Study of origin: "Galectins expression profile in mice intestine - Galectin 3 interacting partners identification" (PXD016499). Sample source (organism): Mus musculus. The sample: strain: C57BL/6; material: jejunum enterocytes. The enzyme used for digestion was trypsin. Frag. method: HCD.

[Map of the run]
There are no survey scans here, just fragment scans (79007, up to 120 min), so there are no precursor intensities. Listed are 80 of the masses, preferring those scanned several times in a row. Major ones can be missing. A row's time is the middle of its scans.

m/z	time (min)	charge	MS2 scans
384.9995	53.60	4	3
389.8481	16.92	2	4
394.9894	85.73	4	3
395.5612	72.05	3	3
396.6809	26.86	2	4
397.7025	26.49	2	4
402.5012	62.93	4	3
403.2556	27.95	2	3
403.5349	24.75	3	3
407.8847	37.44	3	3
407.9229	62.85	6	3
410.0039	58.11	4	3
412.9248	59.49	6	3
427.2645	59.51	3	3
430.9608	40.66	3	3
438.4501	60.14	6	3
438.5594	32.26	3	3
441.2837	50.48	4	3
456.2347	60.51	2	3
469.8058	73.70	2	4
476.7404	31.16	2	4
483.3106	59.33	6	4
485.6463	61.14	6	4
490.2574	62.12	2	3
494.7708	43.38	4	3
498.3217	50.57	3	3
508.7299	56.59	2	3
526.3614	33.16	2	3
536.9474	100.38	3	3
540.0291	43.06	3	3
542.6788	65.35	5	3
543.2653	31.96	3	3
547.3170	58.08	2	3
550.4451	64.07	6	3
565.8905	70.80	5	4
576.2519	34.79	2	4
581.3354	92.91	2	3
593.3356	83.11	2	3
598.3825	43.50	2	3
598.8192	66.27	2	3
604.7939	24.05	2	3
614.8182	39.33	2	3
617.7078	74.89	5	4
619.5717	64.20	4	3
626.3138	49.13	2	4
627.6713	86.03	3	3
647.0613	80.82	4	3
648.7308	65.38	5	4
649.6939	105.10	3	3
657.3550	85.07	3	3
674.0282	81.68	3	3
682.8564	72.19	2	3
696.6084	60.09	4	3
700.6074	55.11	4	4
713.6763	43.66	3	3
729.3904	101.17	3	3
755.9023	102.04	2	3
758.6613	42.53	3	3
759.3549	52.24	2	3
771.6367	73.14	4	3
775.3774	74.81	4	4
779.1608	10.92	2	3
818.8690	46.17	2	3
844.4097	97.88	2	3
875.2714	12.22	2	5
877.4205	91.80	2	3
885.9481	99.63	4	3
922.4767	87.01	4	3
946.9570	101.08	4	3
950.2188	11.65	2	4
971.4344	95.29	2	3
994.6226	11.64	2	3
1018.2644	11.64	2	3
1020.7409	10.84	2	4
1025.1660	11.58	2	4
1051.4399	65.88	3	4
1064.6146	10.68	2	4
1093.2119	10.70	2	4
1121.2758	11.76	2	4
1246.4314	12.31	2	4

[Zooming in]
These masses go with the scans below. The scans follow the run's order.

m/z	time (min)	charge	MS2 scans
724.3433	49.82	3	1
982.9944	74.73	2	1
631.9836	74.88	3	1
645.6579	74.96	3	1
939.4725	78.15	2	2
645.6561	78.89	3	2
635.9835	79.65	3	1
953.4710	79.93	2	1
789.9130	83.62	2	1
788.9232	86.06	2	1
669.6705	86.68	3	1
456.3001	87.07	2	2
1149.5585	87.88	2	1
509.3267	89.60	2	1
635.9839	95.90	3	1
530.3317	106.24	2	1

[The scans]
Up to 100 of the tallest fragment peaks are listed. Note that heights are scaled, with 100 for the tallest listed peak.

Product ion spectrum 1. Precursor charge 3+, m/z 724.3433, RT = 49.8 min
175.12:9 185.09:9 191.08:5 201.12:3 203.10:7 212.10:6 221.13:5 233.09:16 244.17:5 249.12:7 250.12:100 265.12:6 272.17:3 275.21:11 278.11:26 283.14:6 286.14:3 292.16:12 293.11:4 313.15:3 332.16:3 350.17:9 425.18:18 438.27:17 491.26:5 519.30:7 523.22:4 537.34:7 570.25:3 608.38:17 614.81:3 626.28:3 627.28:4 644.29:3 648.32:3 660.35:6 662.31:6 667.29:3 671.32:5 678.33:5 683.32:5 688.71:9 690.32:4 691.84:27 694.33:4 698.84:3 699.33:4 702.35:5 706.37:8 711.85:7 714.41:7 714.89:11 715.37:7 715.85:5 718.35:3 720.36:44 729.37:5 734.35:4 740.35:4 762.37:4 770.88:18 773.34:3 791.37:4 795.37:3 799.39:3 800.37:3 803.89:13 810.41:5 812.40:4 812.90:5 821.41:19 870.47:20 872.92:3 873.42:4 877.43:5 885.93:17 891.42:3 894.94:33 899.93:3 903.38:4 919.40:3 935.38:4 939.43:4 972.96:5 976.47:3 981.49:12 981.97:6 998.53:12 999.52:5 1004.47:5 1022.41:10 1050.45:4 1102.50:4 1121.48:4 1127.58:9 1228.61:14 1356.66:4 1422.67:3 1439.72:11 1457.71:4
Rank 1: unidentified

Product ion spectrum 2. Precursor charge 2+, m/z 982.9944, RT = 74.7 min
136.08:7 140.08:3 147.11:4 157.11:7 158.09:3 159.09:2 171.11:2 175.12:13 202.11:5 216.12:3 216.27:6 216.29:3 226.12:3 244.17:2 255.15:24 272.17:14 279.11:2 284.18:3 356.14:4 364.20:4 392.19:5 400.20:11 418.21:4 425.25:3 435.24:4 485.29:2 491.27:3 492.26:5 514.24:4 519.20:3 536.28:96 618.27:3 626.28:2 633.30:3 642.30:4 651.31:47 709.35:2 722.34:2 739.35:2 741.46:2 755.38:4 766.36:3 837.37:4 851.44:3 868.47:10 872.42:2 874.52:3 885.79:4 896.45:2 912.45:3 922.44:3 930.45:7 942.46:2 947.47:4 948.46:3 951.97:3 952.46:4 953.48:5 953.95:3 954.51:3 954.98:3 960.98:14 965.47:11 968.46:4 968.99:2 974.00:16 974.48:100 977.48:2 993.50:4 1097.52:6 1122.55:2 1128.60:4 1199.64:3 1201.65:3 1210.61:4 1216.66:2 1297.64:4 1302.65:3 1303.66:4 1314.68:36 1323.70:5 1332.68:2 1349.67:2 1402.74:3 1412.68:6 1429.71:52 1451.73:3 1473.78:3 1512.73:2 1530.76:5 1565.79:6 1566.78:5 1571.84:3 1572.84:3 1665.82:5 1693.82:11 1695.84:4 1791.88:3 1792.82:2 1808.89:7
Rank 1: RNENQLIIFADDTYPR
Posterior probability: 0.99
Annotation: 175.12: y1; 272.17: y2; 435.24: y3; 536.28: y4; 651.31: y5; 837.37: y7; 1097.52: y9; 1210.61: y10; 1323.70: y11; 1565.79: y13; 1808.89: y15; 400.20: b3; 514.24: b4; 642.30: b5; 755.38: b6; 868.47: b7; 1199.64: b10; 1314.68: b11; 1429.71: b12; 1530.76: b13; 1693.82: b14; 157.11: y1-H2O; 158.09: y1-NH3; 255.15: y2-NH3; 418.21: y3-NH3; 633.30: y5-H2O; 1791.88: y15-NH3; 851.44: b7-NH3; 1297.64: b11-NH3; 1412.68: b12-NH3; 1512.73: b13-H2O; 1665.82: a14; 974.00: parent-H2O 2+; 974.48: parent-NH3 2+; 136.08: imm(Y)

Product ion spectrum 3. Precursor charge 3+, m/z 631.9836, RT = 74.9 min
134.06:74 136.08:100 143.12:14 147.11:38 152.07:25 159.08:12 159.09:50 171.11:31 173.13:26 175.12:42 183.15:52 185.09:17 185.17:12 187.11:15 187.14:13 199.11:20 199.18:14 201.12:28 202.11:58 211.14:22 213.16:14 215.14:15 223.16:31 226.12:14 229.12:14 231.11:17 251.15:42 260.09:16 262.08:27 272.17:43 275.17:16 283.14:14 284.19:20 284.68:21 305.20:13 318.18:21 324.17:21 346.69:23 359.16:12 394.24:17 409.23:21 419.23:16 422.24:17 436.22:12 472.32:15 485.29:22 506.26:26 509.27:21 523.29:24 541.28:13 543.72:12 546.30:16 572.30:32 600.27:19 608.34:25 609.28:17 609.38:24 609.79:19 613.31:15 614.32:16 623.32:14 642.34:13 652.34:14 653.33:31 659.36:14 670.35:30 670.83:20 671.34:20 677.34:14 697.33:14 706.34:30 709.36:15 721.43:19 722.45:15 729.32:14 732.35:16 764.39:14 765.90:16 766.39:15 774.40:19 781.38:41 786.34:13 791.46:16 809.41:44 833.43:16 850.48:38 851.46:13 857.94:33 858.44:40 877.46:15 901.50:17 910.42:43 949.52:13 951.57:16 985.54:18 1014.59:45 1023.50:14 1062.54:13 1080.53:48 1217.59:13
Rank 1: YP[Oxidation]SLSLHGIEGAFSGSGAK
Posterior probability: 0.65
Annotation: 147.11: y1; 275.17: y3; 419.23: y5; 506.26: y6; 653.33: y7; 781.38: y9; 910.42: y10; 1023.50: y11; 1080.53: y12; 1217.59: y13; 709.36: y15 2+; 765.90: y16 2+; 809.41: y17 2+; 677.34: b6; 436.22: b8 2+; 201.12: y2-NH3; 706.34: y8-H2O; 1062.54: y12-H2O; 136.08: imm(Y)

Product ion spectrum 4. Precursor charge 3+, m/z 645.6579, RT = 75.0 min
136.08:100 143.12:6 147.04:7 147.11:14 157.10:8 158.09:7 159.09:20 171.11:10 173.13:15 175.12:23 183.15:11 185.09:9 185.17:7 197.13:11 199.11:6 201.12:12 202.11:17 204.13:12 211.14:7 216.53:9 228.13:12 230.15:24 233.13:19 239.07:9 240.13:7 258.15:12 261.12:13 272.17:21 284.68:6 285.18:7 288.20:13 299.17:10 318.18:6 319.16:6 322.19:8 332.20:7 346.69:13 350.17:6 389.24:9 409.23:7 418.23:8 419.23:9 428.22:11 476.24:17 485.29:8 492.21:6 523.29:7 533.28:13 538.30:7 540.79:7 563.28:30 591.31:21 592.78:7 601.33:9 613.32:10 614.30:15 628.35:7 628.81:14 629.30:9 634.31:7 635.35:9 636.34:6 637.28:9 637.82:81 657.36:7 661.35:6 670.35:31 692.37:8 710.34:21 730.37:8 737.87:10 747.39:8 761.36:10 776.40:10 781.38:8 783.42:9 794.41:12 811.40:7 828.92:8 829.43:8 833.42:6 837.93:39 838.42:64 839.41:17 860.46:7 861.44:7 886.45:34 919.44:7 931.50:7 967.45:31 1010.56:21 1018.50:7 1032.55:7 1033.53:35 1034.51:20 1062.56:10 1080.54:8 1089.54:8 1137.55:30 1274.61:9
Rank 1: no reliable match

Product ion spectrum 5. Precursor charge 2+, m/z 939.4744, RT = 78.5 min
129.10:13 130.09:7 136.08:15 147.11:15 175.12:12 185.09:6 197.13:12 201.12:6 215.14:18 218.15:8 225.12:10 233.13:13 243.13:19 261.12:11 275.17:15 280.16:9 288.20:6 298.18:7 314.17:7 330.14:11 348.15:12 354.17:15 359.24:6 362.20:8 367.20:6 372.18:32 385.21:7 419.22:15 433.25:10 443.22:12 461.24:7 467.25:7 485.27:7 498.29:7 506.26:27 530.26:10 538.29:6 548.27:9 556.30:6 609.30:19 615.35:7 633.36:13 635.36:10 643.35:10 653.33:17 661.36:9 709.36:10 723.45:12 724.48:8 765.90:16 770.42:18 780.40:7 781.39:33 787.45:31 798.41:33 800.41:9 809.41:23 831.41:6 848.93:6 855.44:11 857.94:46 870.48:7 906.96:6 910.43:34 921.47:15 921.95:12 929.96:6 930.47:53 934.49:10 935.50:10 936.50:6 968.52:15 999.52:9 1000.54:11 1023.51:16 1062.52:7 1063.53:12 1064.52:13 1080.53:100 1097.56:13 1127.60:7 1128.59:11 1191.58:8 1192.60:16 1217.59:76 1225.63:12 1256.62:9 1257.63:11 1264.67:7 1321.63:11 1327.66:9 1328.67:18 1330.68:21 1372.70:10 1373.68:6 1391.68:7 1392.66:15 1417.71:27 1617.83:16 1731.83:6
Rank 1: YPSLSLHGIEGAFSGSGAK
Posterior probability: 0.99
Annotation: 147.11: y1; 218.15: y2; 275.17: y3; 362.20: y4; 419.22: y5; 506.26: y6; 653.33: y7; 781.39: y9; 910.43: y10; 1023.51: y11; 1080.53: y12; 1217.59: y13; 609.30: y13 2+; 1330.68: y14; 1417.71: y15; 709.36: y15 2+; 765.90: y16 2+; 1617.83: y17; 809.41: y17 2+; 857.94: y18 2+; 261.12: b2; 348.15: b3; 461.24: b4; 548.27: b5; 661.36: b6; 798.41: b7; 855.44: b8; 968.52: b9; 1097.56: b10; 1225.63: b12; 1372.70: b13; 1731.83: b18; 129.10: y1-H2O; 130.09: y1-NH3; 201.12: y2-NH3; 1062.52: y12-H2O; 800.41: y17-H2O 2+; 848.93: y18-H2O 2+; 330.14: b3-H2O; 530.26: b5-H2O; 780.40: b7-H2O; 233.13: a2; 433.25: a4; 633.36: a6; 770.42: a7; 930.47: parent-H2O 2+; 185.09: PS internal; 215.14: IE-CO internal; 225.12: IE-H2O internal; 243.13: IE internal; 280.16: PSL-H2O internal; 298.18: PSL internal; 385.21: PSLS internal; 498.29: PSLSL internal; 136.08: imm(Y)

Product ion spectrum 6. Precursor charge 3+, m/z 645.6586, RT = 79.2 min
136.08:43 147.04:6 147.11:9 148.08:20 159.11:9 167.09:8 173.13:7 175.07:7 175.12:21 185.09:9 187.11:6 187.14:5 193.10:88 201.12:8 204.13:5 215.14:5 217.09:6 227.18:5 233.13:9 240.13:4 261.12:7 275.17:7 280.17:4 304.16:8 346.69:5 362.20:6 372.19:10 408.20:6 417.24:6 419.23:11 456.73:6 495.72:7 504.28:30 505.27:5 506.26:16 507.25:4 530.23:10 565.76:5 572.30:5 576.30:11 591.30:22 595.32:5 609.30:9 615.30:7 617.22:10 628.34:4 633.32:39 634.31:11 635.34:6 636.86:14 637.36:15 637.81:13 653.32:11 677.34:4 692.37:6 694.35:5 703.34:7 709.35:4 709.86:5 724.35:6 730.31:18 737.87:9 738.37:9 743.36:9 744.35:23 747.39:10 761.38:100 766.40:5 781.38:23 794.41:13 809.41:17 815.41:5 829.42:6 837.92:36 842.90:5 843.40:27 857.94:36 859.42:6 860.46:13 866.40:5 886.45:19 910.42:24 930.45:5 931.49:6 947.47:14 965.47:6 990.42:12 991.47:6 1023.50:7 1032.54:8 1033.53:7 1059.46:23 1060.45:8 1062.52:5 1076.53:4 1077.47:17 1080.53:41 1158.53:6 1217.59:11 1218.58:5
Relative to scan 5, this peptide measures about 57.02 Da heavier. Recurring here: scan 5's y4, y5, y6, y7, y9, y10, y11 and y12. Moved by the same mass, divided by the ion's charge: scan 5's y13 2+ to 637.81, y15 2+ to 737.87, y16 2+ to 794.41, y17 2+ to 837.92, y18 2+ to 886.45.
Rank 1: YPSLSLH[Carbamidomethyl]GIEGAFSGSGAK
Posterior probability: 0.70
Annotation: 147.11: y1; 275.17: y3; 362.20: y4; 419.23: y5; 506.26: y6; 653.32: y7; 724.35: y8; 781.38: y9; 910.42: y10; 1023.50: y11; 1080.53: y12; 637.81: y13 2+; 694.35: y14 2+; 737.87: y15 2+; 794.41: y16 2+; 837.92: y17 2+; 886.45: y18 2+; 591.30: y18 3+; 261.12: b2; 456.73: b8 2+; 859.42: b17 2+; 201.12: y2-NH3; 1062.52: y12-H2O; 829.42: y17-NH3 2+; 233.13: a2; 692.37: PSLSLH[Carbamidomethyl] internal; 136.08: imm(Y); 738.37: y15 2+ isotope

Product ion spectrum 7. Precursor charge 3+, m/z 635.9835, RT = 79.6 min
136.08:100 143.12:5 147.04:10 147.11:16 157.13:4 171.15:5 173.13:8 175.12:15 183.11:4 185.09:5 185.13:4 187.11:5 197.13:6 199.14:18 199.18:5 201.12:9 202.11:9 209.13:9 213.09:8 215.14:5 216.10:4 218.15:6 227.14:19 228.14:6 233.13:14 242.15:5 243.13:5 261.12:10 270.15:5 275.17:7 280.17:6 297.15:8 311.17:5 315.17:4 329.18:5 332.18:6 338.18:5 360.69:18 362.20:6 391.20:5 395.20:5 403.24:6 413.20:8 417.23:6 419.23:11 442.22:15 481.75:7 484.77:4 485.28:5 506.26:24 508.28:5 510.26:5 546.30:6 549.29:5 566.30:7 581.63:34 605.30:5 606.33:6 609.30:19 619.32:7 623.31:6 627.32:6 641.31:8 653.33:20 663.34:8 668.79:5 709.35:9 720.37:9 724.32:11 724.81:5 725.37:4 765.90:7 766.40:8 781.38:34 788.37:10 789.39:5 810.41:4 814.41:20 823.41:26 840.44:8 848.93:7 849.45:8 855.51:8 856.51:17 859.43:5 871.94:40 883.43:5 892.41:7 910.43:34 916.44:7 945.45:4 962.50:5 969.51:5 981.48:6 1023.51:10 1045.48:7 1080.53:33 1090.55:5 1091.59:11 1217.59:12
Against scan 5, this peptide measures about 27.99 Da heavier. Recurring here: that scan's y9, y10, y11, y12, y13, y13 2+, y15 2+ and y16 2+. Shifted by that mass, divided by the ion's charge: that scan's b8 to 883.43, y17 2+ to 823.41, y18 2+ to 871.94.
Rank 1: YPS[Formyl]LSLHGIEGAFSGSGAK
Posterior probability: 0.85
Annotation: 147.11: y1; 218.15: y2; 275.17: y3; 362.20: y4; 419.23: y5; 506.26: y6; 653.33: y7; 781.38: y9; 391.20: y9 2+; 910.43: y10; 1023.51: y11; 1080.53: y12; 1217.59: y13; 609.30: y13 2+; 709.35: y15 2+; 765.90: y16 2+; 823.41: y17 2+; 871.94: y18 2+; 581.63: y18 3+; 261.12: b2; 883.43: b8; 442.22: b8 2+; 201.12: y2-NH3; 892.41: y10-H2O; 814.41: y17-H2O 2+; 233.13: a2; 185.09: PS[Formyl]-CO internal; 213.09: PS[Formyl] internal; 215.14: IE-CO internal; 216.10: SGA internal; 243.13: IE internal; 413.20: PS[Formyl]LS internal; 663.34: PS[Formyl]LSLH internal; 136.08: imm(Y); 766.40: y16 2+ isotope

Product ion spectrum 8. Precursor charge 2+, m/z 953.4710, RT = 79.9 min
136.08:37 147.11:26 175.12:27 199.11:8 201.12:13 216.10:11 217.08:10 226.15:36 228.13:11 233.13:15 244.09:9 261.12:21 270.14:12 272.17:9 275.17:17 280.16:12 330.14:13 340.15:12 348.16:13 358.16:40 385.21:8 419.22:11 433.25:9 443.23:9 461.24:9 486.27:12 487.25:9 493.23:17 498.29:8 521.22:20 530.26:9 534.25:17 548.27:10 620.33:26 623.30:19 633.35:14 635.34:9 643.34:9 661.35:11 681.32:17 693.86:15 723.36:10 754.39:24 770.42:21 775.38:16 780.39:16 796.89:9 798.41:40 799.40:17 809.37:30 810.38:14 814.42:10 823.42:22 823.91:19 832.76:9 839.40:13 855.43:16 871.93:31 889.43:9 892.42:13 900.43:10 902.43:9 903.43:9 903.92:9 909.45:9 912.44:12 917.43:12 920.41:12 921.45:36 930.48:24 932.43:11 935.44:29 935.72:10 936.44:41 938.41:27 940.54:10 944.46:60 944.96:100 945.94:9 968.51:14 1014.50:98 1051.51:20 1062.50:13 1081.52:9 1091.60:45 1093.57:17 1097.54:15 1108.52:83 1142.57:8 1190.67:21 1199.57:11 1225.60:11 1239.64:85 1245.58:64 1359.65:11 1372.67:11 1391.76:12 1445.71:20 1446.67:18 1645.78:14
The same neutral mass as scan 7, at another charge and at about the same time. A modification may sit on another residue here, which would move the fragments between the two sites. Shared peaks include that scan's b2, y1, y3, y5, y17 2+ and y18 2+.
Rank 1: YPSLSLHGIEGAFS[Formyl]GSGAK
Posterior probability: 0.85
Annotation: 147.11: y1; 275.17: y3; 419.22: y5; 534.25: y6; 681.32: y7; 809.37: y9; 938.41: y10; 1051.51: y11; 1108.52: y12; 1245.58: y13; 623.30: y13 2+; 1445.71: y15; 723.36: y15 2+; 823.42: y17 2+; 871.93: y18 2+; 261.12: b2; 348.16: b3; 461.24: b4; 548.27: b5; 661.35: b6; 798.41: b7; 855.43: b8; 968.51: b9; 1097.54: b10; 1225.60: b12; 1372.67: b13; 201.12: y2-NH3; 920.41: y10-H2O; 814.42: y17-H2O 2+; 330.14: b3-H2O; 443.23: b4-H2O; 530.26: b5-H2O; 643.34: b6-H2O; 233.13: a2; 433.25: a4; 770.42: a7; 944.46: parent-H2O 2+; 944.96: parent-NH3 2+; 216.10: SGA internal; 385.21: PSLS internal; 498.29: PSLSL internal; 136.08: imm(Y)

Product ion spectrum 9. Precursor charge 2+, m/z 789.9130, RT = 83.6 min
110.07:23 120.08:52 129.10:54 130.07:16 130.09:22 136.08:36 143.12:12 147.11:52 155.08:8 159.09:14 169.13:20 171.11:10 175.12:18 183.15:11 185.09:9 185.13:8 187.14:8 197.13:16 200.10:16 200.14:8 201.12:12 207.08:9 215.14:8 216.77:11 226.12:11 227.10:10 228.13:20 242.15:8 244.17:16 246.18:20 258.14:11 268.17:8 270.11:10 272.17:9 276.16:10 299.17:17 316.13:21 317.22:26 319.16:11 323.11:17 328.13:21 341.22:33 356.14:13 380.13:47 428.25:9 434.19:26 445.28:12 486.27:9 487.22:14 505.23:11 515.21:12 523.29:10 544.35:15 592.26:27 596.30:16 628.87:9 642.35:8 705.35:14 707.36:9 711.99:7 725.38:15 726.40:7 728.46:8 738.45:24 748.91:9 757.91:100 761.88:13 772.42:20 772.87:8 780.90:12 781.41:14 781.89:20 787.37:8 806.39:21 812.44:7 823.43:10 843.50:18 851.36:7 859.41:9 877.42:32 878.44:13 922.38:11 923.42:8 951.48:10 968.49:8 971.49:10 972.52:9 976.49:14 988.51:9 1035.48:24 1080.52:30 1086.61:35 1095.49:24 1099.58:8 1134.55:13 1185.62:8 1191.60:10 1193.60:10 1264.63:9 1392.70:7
Rank 1: [Formyl]-M[Oxidation]FGIDKDAIVQAVK
Posterior probability: 0.85
Annotation: 147.11: y1; 246.18: y2; 317.22: y3; 445.28: y4; 544.35: y5; 728.46: y7; 843.50: y8; 1086.61: y10; 628.87: y12 2+; 323.11: b2; 380.13: b3; 851.36: b7; 1035.48: b9; 1134.55: b10; 129.10: y1-H2O; 130.09: y1-NH3; 428.25: y4-NH3; 316.13: b3-CH4SO; 757.91: parent-CH4SO 2+; 780.90: parent-H2O 2+; 781.41: parent-NH3 2+; 299.17: VQA internal; 341.22: IVQ internal; 120.08: imm(F)

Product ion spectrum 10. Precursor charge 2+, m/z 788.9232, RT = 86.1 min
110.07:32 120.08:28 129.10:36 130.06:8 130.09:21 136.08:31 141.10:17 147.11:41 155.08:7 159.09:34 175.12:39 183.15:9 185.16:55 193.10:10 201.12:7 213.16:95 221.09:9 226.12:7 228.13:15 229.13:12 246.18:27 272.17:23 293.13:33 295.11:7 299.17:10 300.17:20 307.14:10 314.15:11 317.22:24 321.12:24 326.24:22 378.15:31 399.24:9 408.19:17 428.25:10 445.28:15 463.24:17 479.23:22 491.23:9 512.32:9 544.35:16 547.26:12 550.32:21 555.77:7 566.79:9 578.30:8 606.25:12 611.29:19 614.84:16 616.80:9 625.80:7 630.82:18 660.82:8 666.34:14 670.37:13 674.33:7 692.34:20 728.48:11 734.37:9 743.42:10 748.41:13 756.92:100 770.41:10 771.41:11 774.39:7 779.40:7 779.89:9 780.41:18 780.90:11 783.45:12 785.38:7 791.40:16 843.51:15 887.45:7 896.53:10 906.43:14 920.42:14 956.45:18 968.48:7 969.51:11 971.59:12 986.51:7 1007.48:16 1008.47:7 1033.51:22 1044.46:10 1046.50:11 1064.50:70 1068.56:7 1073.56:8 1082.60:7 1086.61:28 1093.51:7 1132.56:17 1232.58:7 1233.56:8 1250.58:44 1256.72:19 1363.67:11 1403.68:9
Against scan 9, the neutral mass is about 1.98 Da lighter. Recurring here: that scan's y1, y2, y3, y4, y5, y7, y8 and y10. Moved by the same mass: scan 9's b2 to 321.12, b3 to 378.15, b9 to 1033.51, b10 to 1132.56.
Rank 1: [Acetyl]-MFGIDKDAIVQAVK
Posterior probability: 0.65
Lower-ranked matches: LVIWGTDVNVATC[Carbamidomethyl]K selected as M+1, 0.05
The fragments do not clearly separate these candidates.
Annotation, taking the likeliest candidate: 147.11: y1; 246.18: y2; 317.22: y3; 445.28: y4; 544.35: y5; 728.48: y7; 843.51: y8; 971.59: y9; 1086.61: y10; 1256.72: y12; 321.12: b2; 378.15: b3; 491.23: b4; 606.25: b5; 734.37: b6; 920.42: b8; 1033.51: b9; 1132.56: b10; 566.79: b10 2+; 630.82: b11 2+; 666.34: b12 2+; 129.10: y1-H2O; 130.09: y1-NH3; 428.25: y4-NH3; 293.13: a2; 463.24: a4; 780.41: parent-NH3 2+; 299.17: VQA internal; 120.08: imm(F)

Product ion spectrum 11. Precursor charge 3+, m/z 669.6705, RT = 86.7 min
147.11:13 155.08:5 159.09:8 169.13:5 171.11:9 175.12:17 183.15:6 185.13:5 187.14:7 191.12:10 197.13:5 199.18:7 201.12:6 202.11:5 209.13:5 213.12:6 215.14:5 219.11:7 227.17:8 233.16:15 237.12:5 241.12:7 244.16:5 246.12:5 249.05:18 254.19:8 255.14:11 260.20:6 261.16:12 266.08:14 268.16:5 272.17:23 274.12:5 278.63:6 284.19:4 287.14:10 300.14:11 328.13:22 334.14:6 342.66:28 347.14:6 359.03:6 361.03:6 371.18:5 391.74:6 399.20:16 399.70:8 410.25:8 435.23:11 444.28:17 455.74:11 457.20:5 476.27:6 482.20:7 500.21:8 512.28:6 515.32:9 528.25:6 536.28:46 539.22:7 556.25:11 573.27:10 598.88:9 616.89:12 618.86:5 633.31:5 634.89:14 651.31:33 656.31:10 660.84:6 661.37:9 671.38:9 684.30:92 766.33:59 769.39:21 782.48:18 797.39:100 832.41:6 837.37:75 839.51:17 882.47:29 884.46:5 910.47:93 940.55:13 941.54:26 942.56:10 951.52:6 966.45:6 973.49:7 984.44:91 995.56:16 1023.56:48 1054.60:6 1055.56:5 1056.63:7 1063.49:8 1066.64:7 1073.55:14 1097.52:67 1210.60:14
Against scan 2, the neutral mass is about 42.02 Da heavier. The peaks in common include scan 2's y1, y2, y3, y4, y5, y7, y9 and y10. Moved by the same mass: that scan's b5 to 684.30, b6 to 797.39, b7 to 910.47.
Rank 1: [Acetyl]-RNENQLIIFADDTYPR
Posterior probability: 0.75
Annotation: 175.12: y1; 272.17: y2; 435.23: y3; 536.28: y4; 651.31: y5; 766.33: y6; 837.37: y7; 984.44: y8; 1097.52: y9; 1210.60: y10; 556.25: b4; 278.63: b4 2+; 684.30: b5; 342.66: b5 2+; 797.39: b6; 910.47: b7; 455.74: b7 2+; 1023.56: b8; 255.14: y2-NH3; 539.22: b4-NH3; 334.14: b5-NH3 2+; 528.25: a4; 656.31: a5; 769.39: a6; 882.47: a7; 995.56: a8; 191.12: FA-CO internal; 199.18: LI-CO internal; 219.11: FA internal; 227.17: LI internal; 233.16: IF-CO internal; 261.16: IF internal

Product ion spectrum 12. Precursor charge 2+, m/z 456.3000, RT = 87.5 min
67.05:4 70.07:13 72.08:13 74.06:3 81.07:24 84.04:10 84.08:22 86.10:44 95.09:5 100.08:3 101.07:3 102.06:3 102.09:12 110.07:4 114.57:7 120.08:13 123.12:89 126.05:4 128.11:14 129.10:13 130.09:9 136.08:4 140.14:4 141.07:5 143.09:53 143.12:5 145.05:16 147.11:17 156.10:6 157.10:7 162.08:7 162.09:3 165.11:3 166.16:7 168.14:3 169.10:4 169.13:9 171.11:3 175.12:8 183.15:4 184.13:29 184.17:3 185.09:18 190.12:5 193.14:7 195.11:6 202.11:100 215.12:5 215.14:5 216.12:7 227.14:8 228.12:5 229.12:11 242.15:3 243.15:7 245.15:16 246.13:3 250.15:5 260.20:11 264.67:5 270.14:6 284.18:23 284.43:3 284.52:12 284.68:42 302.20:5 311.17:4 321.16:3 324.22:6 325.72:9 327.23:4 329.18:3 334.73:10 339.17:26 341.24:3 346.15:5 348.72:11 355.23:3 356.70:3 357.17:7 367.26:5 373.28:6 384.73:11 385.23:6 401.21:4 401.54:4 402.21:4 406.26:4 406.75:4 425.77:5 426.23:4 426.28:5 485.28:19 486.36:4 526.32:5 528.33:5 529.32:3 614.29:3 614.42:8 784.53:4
Rank 1: [Delta:H(2)C(2)]-TGIQILLK
Posterior probability: 0.35
Annotation: 147.11: y1; 260.20: y2; 373.28: y3; 486.36: y4; 614.42: y5; 784.53: y7; 185.09: b2; 129.10: y1-H2O; 130.09: y1-NH3; 100.08: a1; 157.10: a2; 74.06: imm(T); 84.04: imm(Q-NH3); 84.08: imm(K-NH3); 86.10: imm(L/I); 101.07: imm(Q)

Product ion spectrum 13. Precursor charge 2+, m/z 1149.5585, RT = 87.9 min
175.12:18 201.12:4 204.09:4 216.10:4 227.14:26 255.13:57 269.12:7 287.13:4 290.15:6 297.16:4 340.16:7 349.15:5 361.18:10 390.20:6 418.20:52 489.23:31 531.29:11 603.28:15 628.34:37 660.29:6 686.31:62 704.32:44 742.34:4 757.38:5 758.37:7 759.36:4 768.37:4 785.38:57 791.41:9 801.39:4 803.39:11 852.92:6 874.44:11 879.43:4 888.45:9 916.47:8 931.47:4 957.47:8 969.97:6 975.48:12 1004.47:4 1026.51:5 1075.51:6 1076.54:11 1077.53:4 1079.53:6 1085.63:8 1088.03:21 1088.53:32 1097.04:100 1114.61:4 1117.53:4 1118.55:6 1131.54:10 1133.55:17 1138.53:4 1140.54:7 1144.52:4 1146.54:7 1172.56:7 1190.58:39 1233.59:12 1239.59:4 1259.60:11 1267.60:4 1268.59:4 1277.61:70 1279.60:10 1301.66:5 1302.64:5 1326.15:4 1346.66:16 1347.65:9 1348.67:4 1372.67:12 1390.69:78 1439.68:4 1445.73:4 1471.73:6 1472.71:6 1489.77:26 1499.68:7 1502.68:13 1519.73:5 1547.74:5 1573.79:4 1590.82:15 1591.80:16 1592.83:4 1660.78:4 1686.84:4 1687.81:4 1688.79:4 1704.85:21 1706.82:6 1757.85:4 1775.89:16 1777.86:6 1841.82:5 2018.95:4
Rank 1: unassigned

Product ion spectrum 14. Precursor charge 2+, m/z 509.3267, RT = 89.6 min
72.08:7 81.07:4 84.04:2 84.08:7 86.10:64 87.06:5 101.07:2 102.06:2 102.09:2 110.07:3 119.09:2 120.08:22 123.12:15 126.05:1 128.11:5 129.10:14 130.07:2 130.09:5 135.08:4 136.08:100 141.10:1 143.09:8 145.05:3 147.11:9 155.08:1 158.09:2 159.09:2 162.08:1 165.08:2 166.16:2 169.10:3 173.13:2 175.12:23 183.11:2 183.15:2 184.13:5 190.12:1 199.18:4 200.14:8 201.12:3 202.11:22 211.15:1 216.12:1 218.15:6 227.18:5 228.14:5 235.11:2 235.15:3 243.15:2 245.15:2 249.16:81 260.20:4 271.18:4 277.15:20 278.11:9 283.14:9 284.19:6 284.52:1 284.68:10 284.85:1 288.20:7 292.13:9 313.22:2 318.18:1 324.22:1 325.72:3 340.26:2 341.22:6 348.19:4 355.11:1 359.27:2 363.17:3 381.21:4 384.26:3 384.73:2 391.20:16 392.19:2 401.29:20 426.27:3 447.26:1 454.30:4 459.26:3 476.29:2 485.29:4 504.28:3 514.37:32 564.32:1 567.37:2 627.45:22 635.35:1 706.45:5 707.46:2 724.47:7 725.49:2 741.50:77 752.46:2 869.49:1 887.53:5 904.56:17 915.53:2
Rank 1: LYNLLLLR
Posterior probability: 0.99
Annotation: 175.12: y1; 288.20: y2; 401.29: y3; 514.37: y4; 627.45: y5; 741.50: y6; 904.56: y7; 277.15: b2; 391.20: b3; 504.28: b4; 158.09: y1-NH3; 271.18: y2-NH3; 384.26: y3-NH3; 724.47: y6-NH3; 887.53: y7-NH3; 249.16: a2; 476.29: a4; 199.18: LL-CO internal; 200.14: NL-CO internal; 227.18: LL internal; 228.14: NL internal; 278.11: YN internal; 340.26: LLL internal; 341.22: NLL internal; 454.30: NLLL internal; 86.10: imm(L/I); 87.06: imm(N); 136.08: imm(Y)

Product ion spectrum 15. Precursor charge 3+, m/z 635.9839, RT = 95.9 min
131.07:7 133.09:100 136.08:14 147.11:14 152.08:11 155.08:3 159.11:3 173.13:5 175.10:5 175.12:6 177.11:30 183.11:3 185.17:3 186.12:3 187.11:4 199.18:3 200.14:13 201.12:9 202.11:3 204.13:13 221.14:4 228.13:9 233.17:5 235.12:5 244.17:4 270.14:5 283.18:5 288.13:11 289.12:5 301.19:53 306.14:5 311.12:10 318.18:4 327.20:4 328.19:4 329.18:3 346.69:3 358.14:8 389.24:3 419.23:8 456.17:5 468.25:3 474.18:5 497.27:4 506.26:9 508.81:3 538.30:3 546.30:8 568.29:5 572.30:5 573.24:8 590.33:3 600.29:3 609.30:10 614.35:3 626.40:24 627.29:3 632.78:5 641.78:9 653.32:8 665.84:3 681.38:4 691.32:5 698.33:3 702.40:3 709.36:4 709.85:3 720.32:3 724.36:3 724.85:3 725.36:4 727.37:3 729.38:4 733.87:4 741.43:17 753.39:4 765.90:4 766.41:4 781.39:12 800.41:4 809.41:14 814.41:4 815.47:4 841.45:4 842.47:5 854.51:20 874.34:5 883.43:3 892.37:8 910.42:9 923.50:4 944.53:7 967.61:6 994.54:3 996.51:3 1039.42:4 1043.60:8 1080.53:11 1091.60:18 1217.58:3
Same precursor as scan 7, but 16 min later. A modification may sit on another residue here, which would move the fragments between the two sites. The peaks in common include scan 7's y7, y9, y10, y12, y13, y13 2+, y15 2+ and y16 2+.
Rank 1: [Formyl]-YPSLSLHGIEGAFSGSGAK
Posterior probability: 0.85
Annotation: 147.11: y1; 419.23: y5; 506.26: y6; 653.32: y7; 724.36: y8; 781.39: y9; 910.42: y10; 1080.53: y12; 1217.58: y13; 609.30: y13 2+; 665.84: y14 2+; 709.36: y15 2+; 765.90: y16 2+; 809.41: y17 2+; 572.30: y18 3+; 289.12: b2; 883.43: b8; 996.51: b9; 200.14: y2-H2O; 201.12: y2-NH3; 600.29: y13-H2O 2+; 800.41: y17-H2O 2+; 358.14: b3-H2O; 288.13: AFS-H2O internal; 306.14: AFS internal; 136.08: imm(Y)

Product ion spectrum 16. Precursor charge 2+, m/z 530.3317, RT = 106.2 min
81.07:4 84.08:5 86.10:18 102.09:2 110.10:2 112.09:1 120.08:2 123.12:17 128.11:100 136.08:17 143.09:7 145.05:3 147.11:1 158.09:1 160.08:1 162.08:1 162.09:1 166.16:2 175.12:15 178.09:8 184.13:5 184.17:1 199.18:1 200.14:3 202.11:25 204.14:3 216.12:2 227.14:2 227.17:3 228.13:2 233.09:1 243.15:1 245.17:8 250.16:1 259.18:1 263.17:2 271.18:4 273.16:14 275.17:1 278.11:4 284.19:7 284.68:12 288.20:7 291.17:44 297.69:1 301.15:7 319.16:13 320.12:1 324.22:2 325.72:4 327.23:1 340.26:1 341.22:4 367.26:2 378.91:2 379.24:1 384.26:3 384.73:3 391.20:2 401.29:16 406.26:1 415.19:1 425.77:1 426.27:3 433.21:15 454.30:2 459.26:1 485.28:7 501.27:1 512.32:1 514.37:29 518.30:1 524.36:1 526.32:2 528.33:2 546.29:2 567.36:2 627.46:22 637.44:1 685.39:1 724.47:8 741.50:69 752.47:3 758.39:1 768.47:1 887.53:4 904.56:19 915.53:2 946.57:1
Relative to scan 14, this peptide measures about 42.01 Da heavier. The peaks in common include that scan's y1, y2, y3, y4, y5, y6 and y7. Moved by the same mass: scan 14's b2 to 319.16, b3 to 433.21, b4 to 546.29.
Rank 1: [Acetyl]-LYNLLLLR
Posterior probability: 0.85
Annotation: 175.12: y1; 288.20: y2; 401.29: y3; 514.37: y4; 627.46: y5; 741.50: y6; 904.56: y7; 319.16: b2; 433.21: b3; 546.29: b4; 158.09: y1-NH3; 271.18: y2-NH3; 384.26: y3-NH3; 724.47: y6-NH3; 887.53: y7-NH3; 301.15: b2-H2O; 415.19: b3-H2O; 128.11: a1; 291.17: a2; 518.30: a4; 199.18: LL-CO internal; 200.14: NL-CO internal; 227.17: LL internal; 228.13: NL internal; 278.11: YN internal; 341.22: NLL internal; 391.20: YNL internal; 454.30: NLLL internal; 86.10: imm(L/I); 112.09: imm(R-NH3); 136.08: imm(Y)

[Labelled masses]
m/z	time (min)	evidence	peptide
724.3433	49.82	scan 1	no label
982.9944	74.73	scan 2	RNENQLIIFADDTYPR
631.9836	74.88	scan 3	YP[Oxidation]SLSLHGIEGAFSGSGAK (uncertain)
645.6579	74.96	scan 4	no label
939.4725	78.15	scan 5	YPSLSLHGIEGAFSGSGAK
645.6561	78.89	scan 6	YPSLSLH[Carbamidomethyl]GIEGAFSGSGAK (uncertain)
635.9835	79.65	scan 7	YPS[Formyl]LSLHGIEGAFSGSGAK
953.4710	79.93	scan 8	YPSLSLHGIEGAFS[Formyl]GSGAK
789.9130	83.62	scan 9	[Formyl]-M[Oxidation]FGIDKDAIVQAVK
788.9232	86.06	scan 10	[Acetyl]-MFGIDKDAIVQAVK (uncertain)
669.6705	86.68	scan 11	[Acetyl]-RNENQLIIFADDTYPR (uncertain)
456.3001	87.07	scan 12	[Delta:H(2)C(2)]-TGIQILLK (only a guess)
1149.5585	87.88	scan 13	no label
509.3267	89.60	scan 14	LYNLLLLR
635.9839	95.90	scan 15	[Formyl]-YPSLSLHGIEGAFSGSGAK
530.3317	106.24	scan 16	[Acetyl]-LYNLLLLR